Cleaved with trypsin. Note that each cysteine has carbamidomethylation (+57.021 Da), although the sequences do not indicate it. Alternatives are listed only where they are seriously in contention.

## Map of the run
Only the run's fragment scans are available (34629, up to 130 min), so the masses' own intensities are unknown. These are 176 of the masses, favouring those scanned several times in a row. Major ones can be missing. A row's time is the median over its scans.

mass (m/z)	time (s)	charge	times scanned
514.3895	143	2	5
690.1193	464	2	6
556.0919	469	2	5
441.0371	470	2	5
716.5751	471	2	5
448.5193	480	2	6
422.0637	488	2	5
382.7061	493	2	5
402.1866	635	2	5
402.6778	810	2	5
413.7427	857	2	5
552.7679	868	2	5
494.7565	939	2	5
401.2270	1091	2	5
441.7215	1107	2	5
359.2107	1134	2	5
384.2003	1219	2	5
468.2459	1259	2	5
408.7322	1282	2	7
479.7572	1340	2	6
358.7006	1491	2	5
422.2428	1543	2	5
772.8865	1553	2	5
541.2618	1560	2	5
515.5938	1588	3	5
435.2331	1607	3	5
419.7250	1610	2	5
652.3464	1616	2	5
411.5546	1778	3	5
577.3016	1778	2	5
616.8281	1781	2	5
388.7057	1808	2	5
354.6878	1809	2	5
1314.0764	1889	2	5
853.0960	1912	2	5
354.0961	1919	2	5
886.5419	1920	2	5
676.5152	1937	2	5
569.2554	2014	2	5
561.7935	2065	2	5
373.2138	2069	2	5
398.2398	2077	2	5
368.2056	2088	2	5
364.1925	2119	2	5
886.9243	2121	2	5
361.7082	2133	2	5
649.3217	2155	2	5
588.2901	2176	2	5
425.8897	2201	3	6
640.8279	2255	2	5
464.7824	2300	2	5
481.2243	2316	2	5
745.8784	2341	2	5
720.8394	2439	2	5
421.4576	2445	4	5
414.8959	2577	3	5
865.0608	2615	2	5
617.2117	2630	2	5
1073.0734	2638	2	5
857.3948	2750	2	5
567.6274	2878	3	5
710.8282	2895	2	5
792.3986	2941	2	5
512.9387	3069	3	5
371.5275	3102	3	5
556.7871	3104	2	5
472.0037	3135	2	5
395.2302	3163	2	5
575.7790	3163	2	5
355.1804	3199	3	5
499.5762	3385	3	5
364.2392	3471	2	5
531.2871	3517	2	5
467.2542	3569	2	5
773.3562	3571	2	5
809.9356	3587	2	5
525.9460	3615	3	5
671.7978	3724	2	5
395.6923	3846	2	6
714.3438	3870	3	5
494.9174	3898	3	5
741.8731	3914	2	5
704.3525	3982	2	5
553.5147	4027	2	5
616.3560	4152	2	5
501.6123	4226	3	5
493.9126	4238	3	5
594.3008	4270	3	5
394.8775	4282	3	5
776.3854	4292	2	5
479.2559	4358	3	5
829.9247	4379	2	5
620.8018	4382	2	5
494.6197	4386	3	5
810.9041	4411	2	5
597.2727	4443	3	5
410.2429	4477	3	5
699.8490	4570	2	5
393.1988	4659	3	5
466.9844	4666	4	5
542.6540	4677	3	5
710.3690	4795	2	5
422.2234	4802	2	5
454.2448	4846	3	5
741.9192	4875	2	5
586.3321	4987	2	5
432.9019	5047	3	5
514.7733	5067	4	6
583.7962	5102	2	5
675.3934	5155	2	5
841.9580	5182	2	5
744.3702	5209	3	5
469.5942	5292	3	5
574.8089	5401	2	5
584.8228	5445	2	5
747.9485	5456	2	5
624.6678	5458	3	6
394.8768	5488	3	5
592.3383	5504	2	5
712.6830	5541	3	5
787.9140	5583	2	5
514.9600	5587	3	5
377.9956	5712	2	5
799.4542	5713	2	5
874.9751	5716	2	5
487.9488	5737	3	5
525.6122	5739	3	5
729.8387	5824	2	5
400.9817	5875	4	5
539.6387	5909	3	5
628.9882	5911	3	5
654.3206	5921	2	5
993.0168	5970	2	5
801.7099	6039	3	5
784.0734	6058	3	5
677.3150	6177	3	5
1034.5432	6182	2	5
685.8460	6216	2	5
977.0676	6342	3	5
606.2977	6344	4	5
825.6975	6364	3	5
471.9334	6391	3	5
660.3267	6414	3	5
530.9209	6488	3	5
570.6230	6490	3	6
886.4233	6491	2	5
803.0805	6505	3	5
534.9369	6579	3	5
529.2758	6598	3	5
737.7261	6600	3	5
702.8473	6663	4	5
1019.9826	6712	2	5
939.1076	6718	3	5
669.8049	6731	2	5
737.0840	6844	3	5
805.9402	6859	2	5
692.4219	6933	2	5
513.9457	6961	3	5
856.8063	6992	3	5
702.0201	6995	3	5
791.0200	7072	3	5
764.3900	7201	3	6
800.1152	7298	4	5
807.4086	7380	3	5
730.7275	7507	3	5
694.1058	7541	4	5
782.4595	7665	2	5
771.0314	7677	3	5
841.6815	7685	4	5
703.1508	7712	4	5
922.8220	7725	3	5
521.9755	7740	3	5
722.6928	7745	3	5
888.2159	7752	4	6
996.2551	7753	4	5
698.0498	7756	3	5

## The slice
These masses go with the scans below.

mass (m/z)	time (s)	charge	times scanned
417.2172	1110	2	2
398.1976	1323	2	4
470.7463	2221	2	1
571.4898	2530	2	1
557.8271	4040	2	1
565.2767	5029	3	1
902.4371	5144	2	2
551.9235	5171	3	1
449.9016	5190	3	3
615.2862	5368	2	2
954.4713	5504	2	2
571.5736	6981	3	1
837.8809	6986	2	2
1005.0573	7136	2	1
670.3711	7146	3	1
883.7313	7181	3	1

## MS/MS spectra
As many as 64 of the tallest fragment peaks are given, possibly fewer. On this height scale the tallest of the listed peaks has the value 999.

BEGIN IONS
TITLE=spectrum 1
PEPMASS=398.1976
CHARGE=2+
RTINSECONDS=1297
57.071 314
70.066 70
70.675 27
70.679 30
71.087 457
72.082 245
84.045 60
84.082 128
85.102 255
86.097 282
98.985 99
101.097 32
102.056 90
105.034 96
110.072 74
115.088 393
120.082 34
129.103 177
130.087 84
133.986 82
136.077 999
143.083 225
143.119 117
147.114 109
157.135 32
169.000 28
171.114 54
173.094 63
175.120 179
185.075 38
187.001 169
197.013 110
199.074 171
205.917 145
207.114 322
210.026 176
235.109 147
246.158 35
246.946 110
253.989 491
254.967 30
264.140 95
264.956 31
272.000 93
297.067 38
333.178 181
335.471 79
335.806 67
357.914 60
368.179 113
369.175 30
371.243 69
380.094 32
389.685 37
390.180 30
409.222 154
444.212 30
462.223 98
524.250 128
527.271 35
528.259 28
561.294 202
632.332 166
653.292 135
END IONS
Sequences that fit:
  YAVEGEK (secure, 99%)
Peak assignments:
- 147.114: y1+
- 333.178: y3+
- 462.223: y4+
- 561.294: y5+
- 632.332: y6+
- 235.109: b2+
- 129.103: y1-H2O+
- 130.087: y1-NH3+
- 444.212: y4-H2O+
- 207.114: a2+
- 389.685: precursor-NH3++
- 72.082: immonium V
- 84.045: immonium E-H2O
- 84.082: immonium K-NH3
- 102.056: immonium E
- 136.077: immonium Y

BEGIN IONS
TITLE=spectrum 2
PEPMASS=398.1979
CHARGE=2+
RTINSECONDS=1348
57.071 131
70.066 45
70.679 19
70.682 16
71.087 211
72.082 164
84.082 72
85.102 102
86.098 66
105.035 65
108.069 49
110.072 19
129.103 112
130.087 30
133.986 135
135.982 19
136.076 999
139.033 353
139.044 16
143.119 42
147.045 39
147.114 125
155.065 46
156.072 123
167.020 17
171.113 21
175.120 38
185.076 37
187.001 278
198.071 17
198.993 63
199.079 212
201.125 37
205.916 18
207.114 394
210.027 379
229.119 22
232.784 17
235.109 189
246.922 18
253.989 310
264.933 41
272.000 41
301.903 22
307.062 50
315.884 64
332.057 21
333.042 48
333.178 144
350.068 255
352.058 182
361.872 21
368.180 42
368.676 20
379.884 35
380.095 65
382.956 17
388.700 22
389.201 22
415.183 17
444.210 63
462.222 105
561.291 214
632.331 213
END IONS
The same precursor as scan 1. Recurring here: scan 1's b2+, y1+, y3+, y4+, y5+ and y6+.
Sequences that fit:
  YAVEGEK (secure, 99%)
Peak assignments:
- 147.114: y1+
- 333.178: y3+
- 462.222: y4+
- 561.291: y5+
- 632.331: y6+
- 235.109: b2+
- 129.103: y1-H2O+
- 130.087: y1-NH3+
- 444.210: y4-H2O+
- 207.114: a2+
- 415.183: int. VEGE
- 72.082: immonium V
- 84.082: immonium K-NH3
- 136.076: immonium Y

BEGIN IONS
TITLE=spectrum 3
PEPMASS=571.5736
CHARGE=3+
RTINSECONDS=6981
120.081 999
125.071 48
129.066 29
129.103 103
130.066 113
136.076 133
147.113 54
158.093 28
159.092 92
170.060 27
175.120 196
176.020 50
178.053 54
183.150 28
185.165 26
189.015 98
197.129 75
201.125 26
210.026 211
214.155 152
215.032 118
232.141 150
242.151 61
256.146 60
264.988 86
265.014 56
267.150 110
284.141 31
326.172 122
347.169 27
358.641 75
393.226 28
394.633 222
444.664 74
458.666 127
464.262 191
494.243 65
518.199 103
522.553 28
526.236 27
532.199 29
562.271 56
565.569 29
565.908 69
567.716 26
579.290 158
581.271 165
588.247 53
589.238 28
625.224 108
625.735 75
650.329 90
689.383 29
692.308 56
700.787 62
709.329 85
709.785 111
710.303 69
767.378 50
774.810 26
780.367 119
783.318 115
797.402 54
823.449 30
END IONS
Sequences that fit:
  FFENPDQFADAFAR, carrying a calcium ion in place of two protons (+37.947 Da) at an undetermined site (probable, 90%)
Peak assignments:
- 175.120: y1+
- 393.226: y3+
- 464.262: y4+
- 579.290: y5+
- 650.329: y6+
- 797.402: y7+
- 588.247: y10++
- 709.785: y12++
- 783.318: y13++
- 522.553: y13+++
- 158.093: y1-NH3+
- 562.271: y5-NH3+
- 780.367: y7-NH3+
- 700.787: y12-H2O++
- 774.810: y13-NH3++
- 267.150: a2+
- 565.569: precursor-H2O+++
- 120.081: immonium F

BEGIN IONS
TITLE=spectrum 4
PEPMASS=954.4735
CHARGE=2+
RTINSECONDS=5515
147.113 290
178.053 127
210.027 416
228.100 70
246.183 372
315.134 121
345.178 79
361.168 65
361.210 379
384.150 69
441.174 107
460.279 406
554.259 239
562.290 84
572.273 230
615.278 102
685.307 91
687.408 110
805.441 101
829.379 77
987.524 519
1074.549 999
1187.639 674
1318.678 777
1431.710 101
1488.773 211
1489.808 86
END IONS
Sequences that fit:
  GSTSSGLMLSGDQNIVDVK (secure, 99%)
Peak assignments:
- 147.113: y1+
- 246.183: y2+
- 361.210: y3+
- 460.279: y4+
- 687.408: y6+
- 987.524: y9+
- 1074.549: y10+
- 1187.639: y11+
- 1318.678: y12+
- 1488.773: y14+
- 228.100: b3-H2O+
- 315.134: b4-H2O+
- 572.273: b7-H2O+
- 345.178: int. SSGL

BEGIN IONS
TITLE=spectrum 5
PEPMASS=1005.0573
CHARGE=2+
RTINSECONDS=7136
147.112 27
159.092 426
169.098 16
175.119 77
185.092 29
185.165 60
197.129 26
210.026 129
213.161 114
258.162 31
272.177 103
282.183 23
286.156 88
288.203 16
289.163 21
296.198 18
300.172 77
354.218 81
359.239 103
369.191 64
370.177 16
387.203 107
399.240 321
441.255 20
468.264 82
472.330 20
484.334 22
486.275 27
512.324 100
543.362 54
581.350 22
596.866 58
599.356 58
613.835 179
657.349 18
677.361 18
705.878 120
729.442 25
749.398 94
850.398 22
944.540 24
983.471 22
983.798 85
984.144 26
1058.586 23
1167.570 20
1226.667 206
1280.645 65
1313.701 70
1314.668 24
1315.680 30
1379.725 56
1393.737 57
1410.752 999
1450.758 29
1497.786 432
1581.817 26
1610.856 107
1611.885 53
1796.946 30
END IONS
Sequences that fit:
  IVWLSPSPANNTWAIALR (secure, 99%)
Peak assignments:
- 175.119: y1+
- 288.203: y2+
- 359.239: y3+
- 472.330: y4+
- 543.362: y5+
- 729.442: y6+
- 944.540: y8+
- 1058.586: y9+
- 1226.667: y11+
- 613.835: y11++
- 1313.701: y12+
- 657.349: y12++
- 1410.752: y13+
- 705.878: y13++
- 1497.786: y14+
- 749.398: y14++
- 1610.856: y15+
- 1796.946: y16+
- 213.161: b2+
- 399.240: b3+
- 512.324: b4+
- 599.356: b5+
- 1393.737: y13-NH3+
- 581.350: b5-H2O+
- 185.165: a2+
- 169.098: int. PA
- 185.092: int. SP
- 258.162: int. VW-CO
- 272.177: int. WL-CO
- 286.156: int. VW
- 300.172: int. WL
- 369.191: int. WLS-H2O
- 387.203: int. WLS
- 486.275: int. VWLS
- 159.092: immonium W

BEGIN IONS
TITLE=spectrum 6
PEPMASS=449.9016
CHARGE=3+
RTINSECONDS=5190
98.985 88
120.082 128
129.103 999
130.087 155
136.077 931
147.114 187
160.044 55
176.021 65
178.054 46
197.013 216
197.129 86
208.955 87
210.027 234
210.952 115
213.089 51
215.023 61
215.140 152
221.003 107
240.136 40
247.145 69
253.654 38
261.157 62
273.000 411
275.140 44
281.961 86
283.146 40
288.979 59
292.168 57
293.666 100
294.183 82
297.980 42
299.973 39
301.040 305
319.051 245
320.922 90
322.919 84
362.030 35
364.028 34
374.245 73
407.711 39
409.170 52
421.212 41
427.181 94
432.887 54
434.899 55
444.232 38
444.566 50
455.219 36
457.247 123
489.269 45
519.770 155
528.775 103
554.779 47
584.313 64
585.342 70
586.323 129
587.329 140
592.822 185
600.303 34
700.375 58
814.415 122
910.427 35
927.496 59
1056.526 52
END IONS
Sequences that fit:
  YKEINDKYFK (secure, 99%)
Peak assignments:
- 147.114: y1+
- 294.183: y2+
- 457.247: y3+
- 585.342: y4+
- 700.375: y5+
- 814.415: y6+
- 407.711: y6++
- 927.496: y7+
- 528.775: y8++
- 592.822: y9++
- 292.168: b2+
- 421.212: b3+
- 129.103: y1-H2O+
- 130.087: y1-NH3+
- 519.770: y8-H2O++
- 584.313: y9-NH3++
- 275.140: b2-NH3+
- 444.232: precursor-NH3+++
- 120.082: immonium F
- 136.077: immonium Y
- 444.566: precursor-NH3+++ isotope

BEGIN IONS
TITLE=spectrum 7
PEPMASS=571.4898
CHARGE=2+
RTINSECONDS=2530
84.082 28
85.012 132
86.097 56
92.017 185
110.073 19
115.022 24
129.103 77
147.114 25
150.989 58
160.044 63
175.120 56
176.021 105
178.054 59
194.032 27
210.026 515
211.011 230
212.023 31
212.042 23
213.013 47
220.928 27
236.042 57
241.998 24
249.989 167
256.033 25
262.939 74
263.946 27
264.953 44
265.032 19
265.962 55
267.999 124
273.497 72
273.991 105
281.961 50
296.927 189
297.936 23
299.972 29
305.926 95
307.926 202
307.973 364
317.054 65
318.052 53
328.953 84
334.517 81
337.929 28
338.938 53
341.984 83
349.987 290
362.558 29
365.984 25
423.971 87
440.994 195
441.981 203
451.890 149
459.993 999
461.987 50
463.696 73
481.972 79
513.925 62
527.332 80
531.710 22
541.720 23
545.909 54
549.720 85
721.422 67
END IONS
Sequences that fit: none found

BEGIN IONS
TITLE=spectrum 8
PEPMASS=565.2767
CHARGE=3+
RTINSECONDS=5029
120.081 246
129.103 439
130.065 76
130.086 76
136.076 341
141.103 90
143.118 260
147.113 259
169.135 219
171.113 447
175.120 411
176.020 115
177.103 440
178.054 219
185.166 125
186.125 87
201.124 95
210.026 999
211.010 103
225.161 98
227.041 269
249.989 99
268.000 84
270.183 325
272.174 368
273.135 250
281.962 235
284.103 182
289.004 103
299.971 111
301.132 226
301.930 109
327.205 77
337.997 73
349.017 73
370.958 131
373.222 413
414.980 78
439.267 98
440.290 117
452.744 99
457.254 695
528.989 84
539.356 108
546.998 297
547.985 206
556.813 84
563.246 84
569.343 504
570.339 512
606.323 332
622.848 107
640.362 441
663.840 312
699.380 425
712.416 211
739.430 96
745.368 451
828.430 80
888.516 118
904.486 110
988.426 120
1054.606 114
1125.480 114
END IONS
Sequences that fit:
  GFYDYRGEHPVPTR (secure, 99%)
Peak assignments:
- 175.120: y1+
- 373.222: y3+
- 569.343: y5+
- 606.323: y10++
- 663.840: y11++
- 745.368: y12++
- 988.426: b8+
- 1125.480: b9+
- 563.246: b9++
- 177.103: a2+
- 120.081: immonium F
- 136.076: immonium Y

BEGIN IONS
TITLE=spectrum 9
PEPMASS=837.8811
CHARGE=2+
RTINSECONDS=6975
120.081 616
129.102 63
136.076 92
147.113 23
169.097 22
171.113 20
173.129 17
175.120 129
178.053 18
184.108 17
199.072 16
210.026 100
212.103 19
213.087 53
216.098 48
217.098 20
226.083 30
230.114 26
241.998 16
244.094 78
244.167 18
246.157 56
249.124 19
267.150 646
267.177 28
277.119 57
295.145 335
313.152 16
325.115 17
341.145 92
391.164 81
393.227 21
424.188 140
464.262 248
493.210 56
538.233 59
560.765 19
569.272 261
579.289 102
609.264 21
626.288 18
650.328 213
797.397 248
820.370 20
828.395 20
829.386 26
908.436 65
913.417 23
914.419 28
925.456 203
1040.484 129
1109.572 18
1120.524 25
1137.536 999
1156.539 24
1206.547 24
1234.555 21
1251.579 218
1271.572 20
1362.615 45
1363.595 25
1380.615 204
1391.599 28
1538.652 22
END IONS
Against scan 3, the neutral mass is about 37.95 Da lighter. Recurring here: scan 3's y1+, y3+, y4+, y5+, y6+ and y7+. Moved by the same mass, divided by the ion's charge: that scan's y10++ to 569.272.
Sequences that fit:
  FFENPDQFADAFAR (secure, 99%)
Peak assignments:
- 175.120: y1+
- 246.157: y2+
- 393.227: y3+
- 464.262: y4+
- 579.289: y5+
- 650.328: y6+
- 797.397: y7+
- 925.456: y8+
- 1040.484: y9+
- 1137.536: y10+
- 569.272: y10++
- 1251.579: y11+
- 626.288: y11++
- 1380.615: y12+
- 295.145: b2+
- 424.188: b3+
- 538.233: b4+
- 908.436: y8-NH3+
- 1234.555: y11-NH3+
- 1362.615: y12-H2O+
- 1363.595: y12-NH3+
- 267.150: a2+
- 184.108: int. NP-CO
- 212.103: int. NP
- 213.087: int. PD
- 216.098: int. EN-CO
- 226.083: int. EN-H2O
- 244.094: int. EN
- 249.124: int. FE-CO
- 277.119: int. FE
- 341.145: int. ENP
- 391.164: int. FEN
- 120.081: immonium F

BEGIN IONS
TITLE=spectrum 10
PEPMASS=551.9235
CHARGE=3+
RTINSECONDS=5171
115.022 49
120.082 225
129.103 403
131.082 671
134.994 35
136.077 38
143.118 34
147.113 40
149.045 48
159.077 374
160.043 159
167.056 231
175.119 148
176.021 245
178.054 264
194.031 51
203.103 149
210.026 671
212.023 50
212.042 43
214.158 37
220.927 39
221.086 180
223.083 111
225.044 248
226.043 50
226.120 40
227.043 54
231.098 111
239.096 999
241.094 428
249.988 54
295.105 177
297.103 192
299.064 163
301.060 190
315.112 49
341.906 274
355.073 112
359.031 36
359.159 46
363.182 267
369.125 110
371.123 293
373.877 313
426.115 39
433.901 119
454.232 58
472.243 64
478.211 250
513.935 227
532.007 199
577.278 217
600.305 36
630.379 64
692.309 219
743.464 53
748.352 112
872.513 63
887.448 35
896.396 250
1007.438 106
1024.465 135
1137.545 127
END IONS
Sequences that fit:
  SADDKLQGFDVDMGR (secure, 99%)
Peak assignments:
- 175.119: y1+
- 363.182: y3+
- 478.211: y4+
- 577.278: y5+
- 692.309: y6+
- 896.396: y8+
- 1024.465: y9+
- 1137.545: y10+
- 748.352: y13++
- 159.077: b2+
- 231.098: y4-NH3++
- 1007.438: y9-NH3+
- 371.123: b4-H2O+
- 131.082: a2+
- 359.159: int. DDK
- 472.243: int. DDKL
- 120.082: immonium F

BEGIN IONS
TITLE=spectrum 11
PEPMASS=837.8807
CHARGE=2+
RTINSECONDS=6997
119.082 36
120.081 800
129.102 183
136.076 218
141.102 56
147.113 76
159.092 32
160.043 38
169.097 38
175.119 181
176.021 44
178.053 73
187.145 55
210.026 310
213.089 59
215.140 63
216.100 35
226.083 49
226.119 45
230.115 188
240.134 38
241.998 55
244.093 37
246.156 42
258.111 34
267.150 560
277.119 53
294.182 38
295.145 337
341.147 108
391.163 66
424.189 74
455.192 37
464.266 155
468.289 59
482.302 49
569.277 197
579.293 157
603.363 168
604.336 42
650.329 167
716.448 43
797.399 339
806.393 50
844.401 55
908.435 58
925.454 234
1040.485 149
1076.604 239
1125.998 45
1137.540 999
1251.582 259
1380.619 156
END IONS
Same precursor as scan 9 and at about the same time. Shared peaks include scan 9's y6+, y7+, y8+, y9+, y10+, y10++, y11+ and y12+.
Sequences that fit:
  FFENPDQFADAFAR (secure, 99%)
Peak assignments:
- 175.119: y1+
- 246.156: y2+
- 464.266: y4+
- 579.293: y5+
- 650.329: y6+
- 797.399: y7+
- 925.454: y8+
- 1040.485: y9+
- 1137.540: y10+
- 569.277: y10++
- 1251.582: y11+
- 1380.619: y12+
- 295.145: b2+
- 424.189: b3+
- 908.435: y8-NH3+
- 267.150: a2+
- 213.089: int. PD
- 216.100: int. EN-CO
- 226.083: int. EN-H2O
- 244.093: int. EN
- 258.111: int. ADA
- 277.119: int. FE
- 341.147: int. ENP
- 391.163: int. FEN
- 455.192: int. NPDQ
- 120.081: immonium F

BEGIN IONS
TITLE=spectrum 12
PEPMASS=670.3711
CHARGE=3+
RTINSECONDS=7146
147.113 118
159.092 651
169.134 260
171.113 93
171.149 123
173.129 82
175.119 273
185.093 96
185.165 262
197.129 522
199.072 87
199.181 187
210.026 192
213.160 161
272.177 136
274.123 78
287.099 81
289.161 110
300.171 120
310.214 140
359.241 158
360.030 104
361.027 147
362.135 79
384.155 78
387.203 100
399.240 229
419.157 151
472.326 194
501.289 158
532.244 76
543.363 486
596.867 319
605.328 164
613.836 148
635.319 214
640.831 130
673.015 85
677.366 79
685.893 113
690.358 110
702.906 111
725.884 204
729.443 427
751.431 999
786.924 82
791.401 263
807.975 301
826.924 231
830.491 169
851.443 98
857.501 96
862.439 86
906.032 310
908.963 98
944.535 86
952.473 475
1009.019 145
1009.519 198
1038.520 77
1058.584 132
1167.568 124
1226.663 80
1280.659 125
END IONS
Same neutral mass as scan 5, at another charge and at about the same time. Shared peaks include scan 5's y3+, y4+, y5+, y6+, y8+, y9+, y11+ and y11++.
Sequences that fit:
  IVWLSPSPANNTWAIALR (secure, 99%)
Peak assignments:
- 175.119: y1+
- 359.241: y3+
- 472.326: y4+
- 543.363: y5+
- 729.443: y6+
- 830.491: y7+
- 944.535: y8+
- 1058.584: y9+
- 1226.663: y11+
- 613.836: y11++
- 213.160: b2+
- 399.240: b3+
- 1280.659: b12+
- 605.328: y11-NH3++
- 185.165: a2+
- 387.203: int. WLS
- 159.092: immonium W

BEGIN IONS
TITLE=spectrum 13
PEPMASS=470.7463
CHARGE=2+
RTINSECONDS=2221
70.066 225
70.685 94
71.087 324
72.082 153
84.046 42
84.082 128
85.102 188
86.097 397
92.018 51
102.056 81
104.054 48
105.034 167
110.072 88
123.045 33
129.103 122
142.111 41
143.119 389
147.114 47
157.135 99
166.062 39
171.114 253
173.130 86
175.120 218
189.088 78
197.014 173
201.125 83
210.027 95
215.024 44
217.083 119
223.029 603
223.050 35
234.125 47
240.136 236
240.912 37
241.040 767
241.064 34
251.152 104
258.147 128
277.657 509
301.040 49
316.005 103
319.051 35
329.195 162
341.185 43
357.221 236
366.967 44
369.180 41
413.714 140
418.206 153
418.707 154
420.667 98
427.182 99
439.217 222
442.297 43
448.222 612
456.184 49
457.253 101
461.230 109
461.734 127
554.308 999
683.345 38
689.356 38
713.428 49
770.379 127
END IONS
Sequences that fit:
  GLSEPGAPGR (secure, 99%)
Peak assignments:
- 175.120: y1+
- 329.195: y3+
- 457.253: y5+
- 554.308: y6+
- 277.657: y6++
- 683.345: y7+
- 770.379: y8+
- 171.114: b2+
- 258.147: b3+
- 240.136: b3-H2O+
- 369.180: b4-H2O+
- 143.119: a2+
- 70.066: immonium P
- 84.046: immonium E-H2O
- 86.097: immonium L/I
- 102.056: immonium E

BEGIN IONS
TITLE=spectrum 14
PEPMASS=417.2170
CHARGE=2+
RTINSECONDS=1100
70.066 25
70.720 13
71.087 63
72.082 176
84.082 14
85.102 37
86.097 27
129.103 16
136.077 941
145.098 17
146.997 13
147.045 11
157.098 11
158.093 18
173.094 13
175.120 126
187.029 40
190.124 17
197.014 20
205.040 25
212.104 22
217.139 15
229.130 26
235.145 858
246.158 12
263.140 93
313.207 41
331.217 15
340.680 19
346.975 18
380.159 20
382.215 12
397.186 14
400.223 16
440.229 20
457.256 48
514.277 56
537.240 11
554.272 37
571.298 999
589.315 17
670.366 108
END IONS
Sequences that fit:
  YVGGPNAR (secure, 99%)
Peak assignments:
- 175.120: y1+
- 246.158: y2+
- 457.256: y4+
- 229.130: y4++
- 514.277: y5+
- 571.298: y6+
- 670.366: y7+
- 263.140: b2+
- 158.093: y1-NH3+
- 440.229: y4-NH3+
- 554.272: y6-NH3+
- 235.145: a2+
- 129.103: int. VG-CO
- 157.098: int. VG
- 212.104: int. PN
- 70.066: immonium P
- 72.082: immonium V
- 136.077: immonium Y

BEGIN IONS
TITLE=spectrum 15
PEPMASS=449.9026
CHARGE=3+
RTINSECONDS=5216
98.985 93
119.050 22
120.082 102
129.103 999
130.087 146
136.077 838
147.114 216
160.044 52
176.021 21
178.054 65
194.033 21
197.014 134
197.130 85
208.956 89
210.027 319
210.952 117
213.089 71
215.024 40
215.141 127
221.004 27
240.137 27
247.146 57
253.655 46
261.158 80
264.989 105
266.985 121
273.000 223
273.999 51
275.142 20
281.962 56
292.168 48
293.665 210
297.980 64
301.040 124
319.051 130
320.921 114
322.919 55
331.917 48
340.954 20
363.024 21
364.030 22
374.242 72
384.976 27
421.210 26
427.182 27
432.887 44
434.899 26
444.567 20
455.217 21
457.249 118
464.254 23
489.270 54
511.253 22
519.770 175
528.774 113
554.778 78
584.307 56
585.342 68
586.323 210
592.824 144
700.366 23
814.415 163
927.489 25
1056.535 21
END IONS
The same precursor as scan 6 and at about the same time. Shared peaks include scan 6's y1+, y3+, y4+, y5+, y6+, y7+, y8++ and y9++.
Sequences that fit:
  YKEINDKYFK (secure, 99%)
Peak assignments:
- 147.114: y1+
- 457.249: y3+
- 585.342: y4+
- 700.366: y5+
- 814.415: y6+
- 927.489: y7+
- 464.254: y7++
- 1056.535: y8+
- 528.774: y8++
- 592.824: y9++
- 292.168: b2+
- 421.210: b3+
- 129.103: y1-H2O+
- 130.087: y1-NH3+
- 519.770: y8-H2O++
- 584.307: y9-NH3++
- 275.142: b2-NH3+
- 120.082: immonium F
- 136.077: immonium Y

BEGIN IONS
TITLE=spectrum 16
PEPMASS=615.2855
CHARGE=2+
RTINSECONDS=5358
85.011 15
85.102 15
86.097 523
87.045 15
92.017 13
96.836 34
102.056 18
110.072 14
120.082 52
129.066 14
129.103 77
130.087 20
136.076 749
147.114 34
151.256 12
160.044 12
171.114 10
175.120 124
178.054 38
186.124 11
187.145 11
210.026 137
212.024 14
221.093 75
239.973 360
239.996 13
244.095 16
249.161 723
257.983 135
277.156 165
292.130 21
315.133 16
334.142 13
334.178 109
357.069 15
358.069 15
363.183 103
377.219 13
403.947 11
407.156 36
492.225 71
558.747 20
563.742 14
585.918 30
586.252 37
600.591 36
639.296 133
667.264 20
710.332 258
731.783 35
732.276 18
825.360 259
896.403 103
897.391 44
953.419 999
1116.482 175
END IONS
Sequences that fit:
  LYGADAFEGMR (secure, 99%)
Peak assignments:
- 175.120: y1+
- 363.183: y3+
- 492.225: y4+
- 639.296: y5+
- 710.332: y6+
- 825.360: y7+
- 896.403: y8+
- 953.419: y9+
- 1116.482: y10+
- 558.747: y10++
- 277.156: b2+
- 334.178: b3+
- 249.161: a2+
- 129.066: int. GA
- 221.093: int. YG
- 244.095: int. GAD
- 292.130: int. YGA
- 315.133: int. GADA
- 334.142: int. DAF
- 407.156: int. YGAD
- 86.097: immonium L/I
- 102.056: immonium E
- 120.082: immonium F
- 136.076: immonium Y

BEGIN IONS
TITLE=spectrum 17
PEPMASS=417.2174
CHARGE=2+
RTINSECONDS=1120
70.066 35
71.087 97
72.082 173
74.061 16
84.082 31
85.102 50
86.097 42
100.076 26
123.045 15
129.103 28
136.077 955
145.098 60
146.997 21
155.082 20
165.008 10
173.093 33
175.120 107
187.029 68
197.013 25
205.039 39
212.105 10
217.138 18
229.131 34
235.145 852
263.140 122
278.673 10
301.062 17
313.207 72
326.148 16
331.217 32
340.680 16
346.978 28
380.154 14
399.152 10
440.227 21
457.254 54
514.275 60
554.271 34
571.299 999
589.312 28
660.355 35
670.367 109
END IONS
The same precursor as scan 14 and at about the same time. Recurring here: scan 14's b2+, y1+, y4+, y4++, y5+, y6+ and y7+.
Sequences that fit:
  YVGGPNAR (secure, 99%)
Peak assignments:
- 175.120: y1+
- 457.254: y4+
- 229.131: y4++
- 514.275: y5+
- 571.299: y6+
- 670.367: y7+
- 263.140: b2+
- 440.227: y4-NH3+
- 554.271: y6-NH3+
- 235.145: a2+
- 155.082: int. GP
- 212.105: int. PN
- 326.148: int. GGPN
- 70.066: immonium P
- 72.082: immonium V
- 136.077: immonium Y

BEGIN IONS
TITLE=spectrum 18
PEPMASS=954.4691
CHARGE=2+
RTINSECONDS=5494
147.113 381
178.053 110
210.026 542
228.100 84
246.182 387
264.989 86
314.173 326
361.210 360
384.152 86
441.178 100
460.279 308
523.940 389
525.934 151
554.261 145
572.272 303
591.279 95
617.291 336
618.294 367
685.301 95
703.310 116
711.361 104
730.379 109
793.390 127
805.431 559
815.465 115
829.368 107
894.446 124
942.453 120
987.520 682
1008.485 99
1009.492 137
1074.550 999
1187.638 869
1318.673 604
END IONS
Same precursor as scan 4 and at about the same time. Shared peaks include scan 4's y1+, y2+, y3+, y4+, y9+, y10+, y11+ and y12+.
Sequences that fit:
  GSTSSGLMLSGDQNIVDVK (secure, 99%)
Peak assignments:
- 147.113: y1+
- 246.182: y2+
- 361.210: y3+
- 460.279: y4+
- 815.465: y7+
- 987.520: y9+
- 1074.550: y10+
- 1187.638: y11+
- 1318.673: y12+
- 228.100: b3-H2O+
- 572.272: b7-H2O+
- 703.310: b8-H2O+
- 314.173: int. VDV

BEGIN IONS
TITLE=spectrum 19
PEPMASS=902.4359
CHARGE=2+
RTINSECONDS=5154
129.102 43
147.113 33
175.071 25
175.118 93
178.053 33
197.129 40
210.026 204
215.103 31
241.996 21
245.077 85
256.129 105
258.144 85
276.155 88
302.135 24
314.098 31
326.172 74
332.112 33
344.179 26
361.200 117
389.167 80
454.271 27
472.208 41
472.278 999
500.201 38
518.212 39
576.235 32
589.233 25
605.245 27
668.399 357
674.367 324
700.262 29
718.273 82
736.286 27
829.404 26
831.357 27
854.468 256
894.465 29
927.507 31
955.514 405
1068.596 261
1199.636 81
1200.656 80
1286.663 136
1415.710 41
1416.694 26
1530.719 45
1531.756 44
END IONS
Sequences that fit:
  SSVDESMITGEPVPVEK (secure, 99%)
Peak assignments:
- 147.113: y1+
- 276.155: y2+
- 472.278: y4+
- 668.399: y6+
- 854.468: y8+
- 955.514: y9+
- 1068.596: y10+
- 1199.636: y11+
- 1286.663: y12+
- 1415.710: y13+
- 1530.719: y14+
- 175.071: b2+
- 389.167: b4+
- 518.212: b5+
- 605.245: b6+
- 736.286: b7+
- 129.102: y1-H2O+
- 258.144: y2-H2O+
- 454.271: y4-H2O+
- 256.129: b3-H2O+
- 500.201: b5-H2O+
- 718.273: b7-H2O+
- 831.357: b8-H2O+
- 197.129: int. PV
- 215.103: int. VD
- 245.077: int. DE
- 302.135: int. SVD
- 314.098: int. DES-H2O
- 326.172: int. EPV
- 332.112: int. DES

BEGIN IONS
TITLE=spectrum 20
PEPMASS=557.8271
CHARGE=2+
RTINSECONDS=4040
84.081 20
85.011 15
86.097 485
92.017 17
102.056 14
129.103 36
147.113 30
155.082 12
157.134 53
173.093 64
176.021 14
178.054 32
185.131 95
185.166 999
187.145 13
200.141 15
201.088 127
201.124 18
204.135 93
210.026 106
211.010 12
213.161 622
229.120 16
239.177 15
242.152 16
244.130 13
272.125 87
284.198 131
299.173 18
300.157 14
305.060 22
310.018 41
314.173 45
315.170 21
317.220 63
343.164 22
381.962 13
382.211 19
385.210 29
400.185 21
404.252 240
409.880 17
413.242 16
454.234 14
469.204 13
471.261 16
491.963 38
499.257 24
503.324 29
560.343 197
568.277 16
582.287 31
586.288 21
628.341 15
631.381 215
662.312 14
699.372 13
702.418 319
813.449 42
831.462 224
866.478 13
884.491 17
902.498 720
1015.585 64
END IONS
Sequences that fit:
  VLAEAAGVSLGK (secure, 99%)
Peak assignments:
- 147.113: y1+
- 204.135: y2+
- 317.220: y3+
- 404.252: y4+
- 503.324: y5+
- 560.343: y6+
- 631.381: y7+
- 702.418: y8+
- 831.462: y9+
- 902.498: y10+
- 1015.585: y11+
- 213.161: b2+
- 284.198: b3+
- 413.242: b4+
- 129.103: y1-H2O+
- 813.449: y9-H2O+
- 884.491: y10-H2O+
- 185.166: a2+
- 157.134: int. LA-CO
- 173.093: int. AE-CO
- 185.131: int. LA
- 201.088: int. AE
- 201.124: int. SL
- 244.130: int. GVS
- 272.125: int. AEA
- 299.173: int. AAGV
- 314.173: int. LAE
- 315.170: int. AGVS
- 343.164: int. AEAA
- 385.210: int. LAEA
- 84.081: immonium K-NH3
- 86.097: immonium L/I
- 102.056: immonium E

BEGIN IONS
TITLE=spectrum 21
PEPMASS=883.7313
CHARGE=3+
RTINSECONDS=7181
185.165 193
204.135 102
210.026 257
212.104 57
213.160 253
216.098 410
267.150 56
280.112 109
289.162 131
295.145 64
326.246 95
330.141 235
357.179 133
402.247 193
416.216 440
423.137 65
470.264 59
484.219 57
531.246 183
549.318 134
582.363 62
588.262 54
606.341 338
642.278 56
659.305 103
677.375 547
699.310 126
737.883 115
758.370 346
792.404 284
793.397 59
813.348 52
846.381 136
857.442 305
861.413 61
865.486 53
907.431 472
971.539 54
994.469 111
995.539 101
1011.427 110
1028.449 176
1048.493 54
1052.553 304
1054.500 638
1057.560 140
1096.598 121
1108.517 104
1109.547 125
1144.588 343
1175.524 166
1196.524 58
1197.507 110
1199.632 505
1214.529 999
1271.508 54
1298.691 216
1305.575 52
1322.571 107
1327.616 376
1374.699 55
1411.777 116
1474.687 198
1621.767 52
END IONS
Sequences that fit:
  SQNPNSANSQFFICFDDAGFLNR (secure, 99%)
Peak assignments:
- 289.162: y2+
- 402.247: y3+
- 549.318: y4+
- 606.341: y5+
- 677.375: y6+
- 792.404: y7+
- 907.431: y8+
- 1054.500: y9+
- 1214.529: y10+
- 1327.616: y11+
- 1474.687: y12+
- 1621.767: y13+
- 216.098: b2+
- 330.141: b3+
- 699.310: b7+
- 813.348: b8+
- 1028.449: b10+
- 1175.524: b11+
- 1322.571: b12+
- 1196.524: y10-H2O+
- 1197.507: y10-NH3+
- 1011.427: b10-NH3+
- 212.104: int. NP
- 267.150: int. FF-CO
- 295.145: int. FF
- 423.137: int. CFD
- 484.219: int. PNSAN

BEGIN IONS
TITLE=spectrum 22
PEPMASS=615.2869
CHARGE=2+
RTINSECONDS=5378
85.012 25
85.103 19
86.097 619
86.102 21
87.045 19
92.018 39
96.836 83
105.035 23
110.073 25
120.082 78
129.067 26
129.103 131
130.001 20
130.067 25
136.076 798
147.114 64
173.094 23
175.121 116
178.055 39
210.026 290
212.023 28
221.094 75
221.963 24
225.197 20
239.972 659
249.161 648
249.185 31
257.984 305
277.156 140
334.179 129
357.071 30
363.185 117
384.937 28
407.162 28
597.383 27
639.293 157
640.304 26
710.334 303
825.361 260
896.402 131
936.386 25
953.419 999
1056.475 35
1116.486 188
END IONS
The same precursor as scan 16 and at about the same time. Shared peaks include scan 16's y1+, y3+, y5+, y6+, y7+, y8+, y9+ and y10+.
Sequences that fit:
  LYGADAFEGMR (secure, 99%)
Peak assignments:
- 175.121: y1+
- 363.185: y3+
- 639.293: y5+
- 710.334: y6+
- 825.361: y7+
- 896.402: y8+
- 953.419: y9+
- 1116.486: y10+
- 277.156: b2+
- 334.179: b3+
- 936.386: y9-NH3+
- 249.161: a2+
- 129.067: int. GA
- 221.094: int. YG
- 407.162: int. YGAD
- 86.097: immonium L/I
- 120.082: immonium F
- 136.076: immonium Y

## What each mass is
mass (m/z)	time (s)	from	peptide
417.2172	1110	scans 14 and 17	YVGGPNAR
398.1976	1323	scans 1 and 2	YAVEGEK
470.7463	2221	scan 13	GLSEPGAPGR
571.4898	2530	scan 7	unlabelled
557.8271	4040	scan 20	VLAEAAGVSLGK
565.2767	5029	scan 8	GFYDYRGEHPVPTR
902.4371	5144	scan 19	SSVDESMITGEPVPVEK
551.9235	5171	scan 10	SADDKLQGFDVDMGR
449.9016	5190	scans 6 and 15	YKEINDKYFK
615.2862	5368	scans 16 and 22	LYGADAFEGMR
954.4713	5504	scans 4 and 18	GSTSSGLMLSGDQNIVDVK
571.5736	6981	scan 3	FFENPDQFADAFAR and a calcium ion in place of two protons (+37.947 Da), position not fixed by the fragments
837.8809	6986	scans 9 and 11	FFENPDQFADAFAR
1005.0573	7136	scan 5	IVWLSPSPANNTWAIALR
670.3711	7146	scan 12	IVWLSPSPANNTWAIALR
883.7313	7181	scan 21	SQNPNSANSQFFICFDDAGFLNR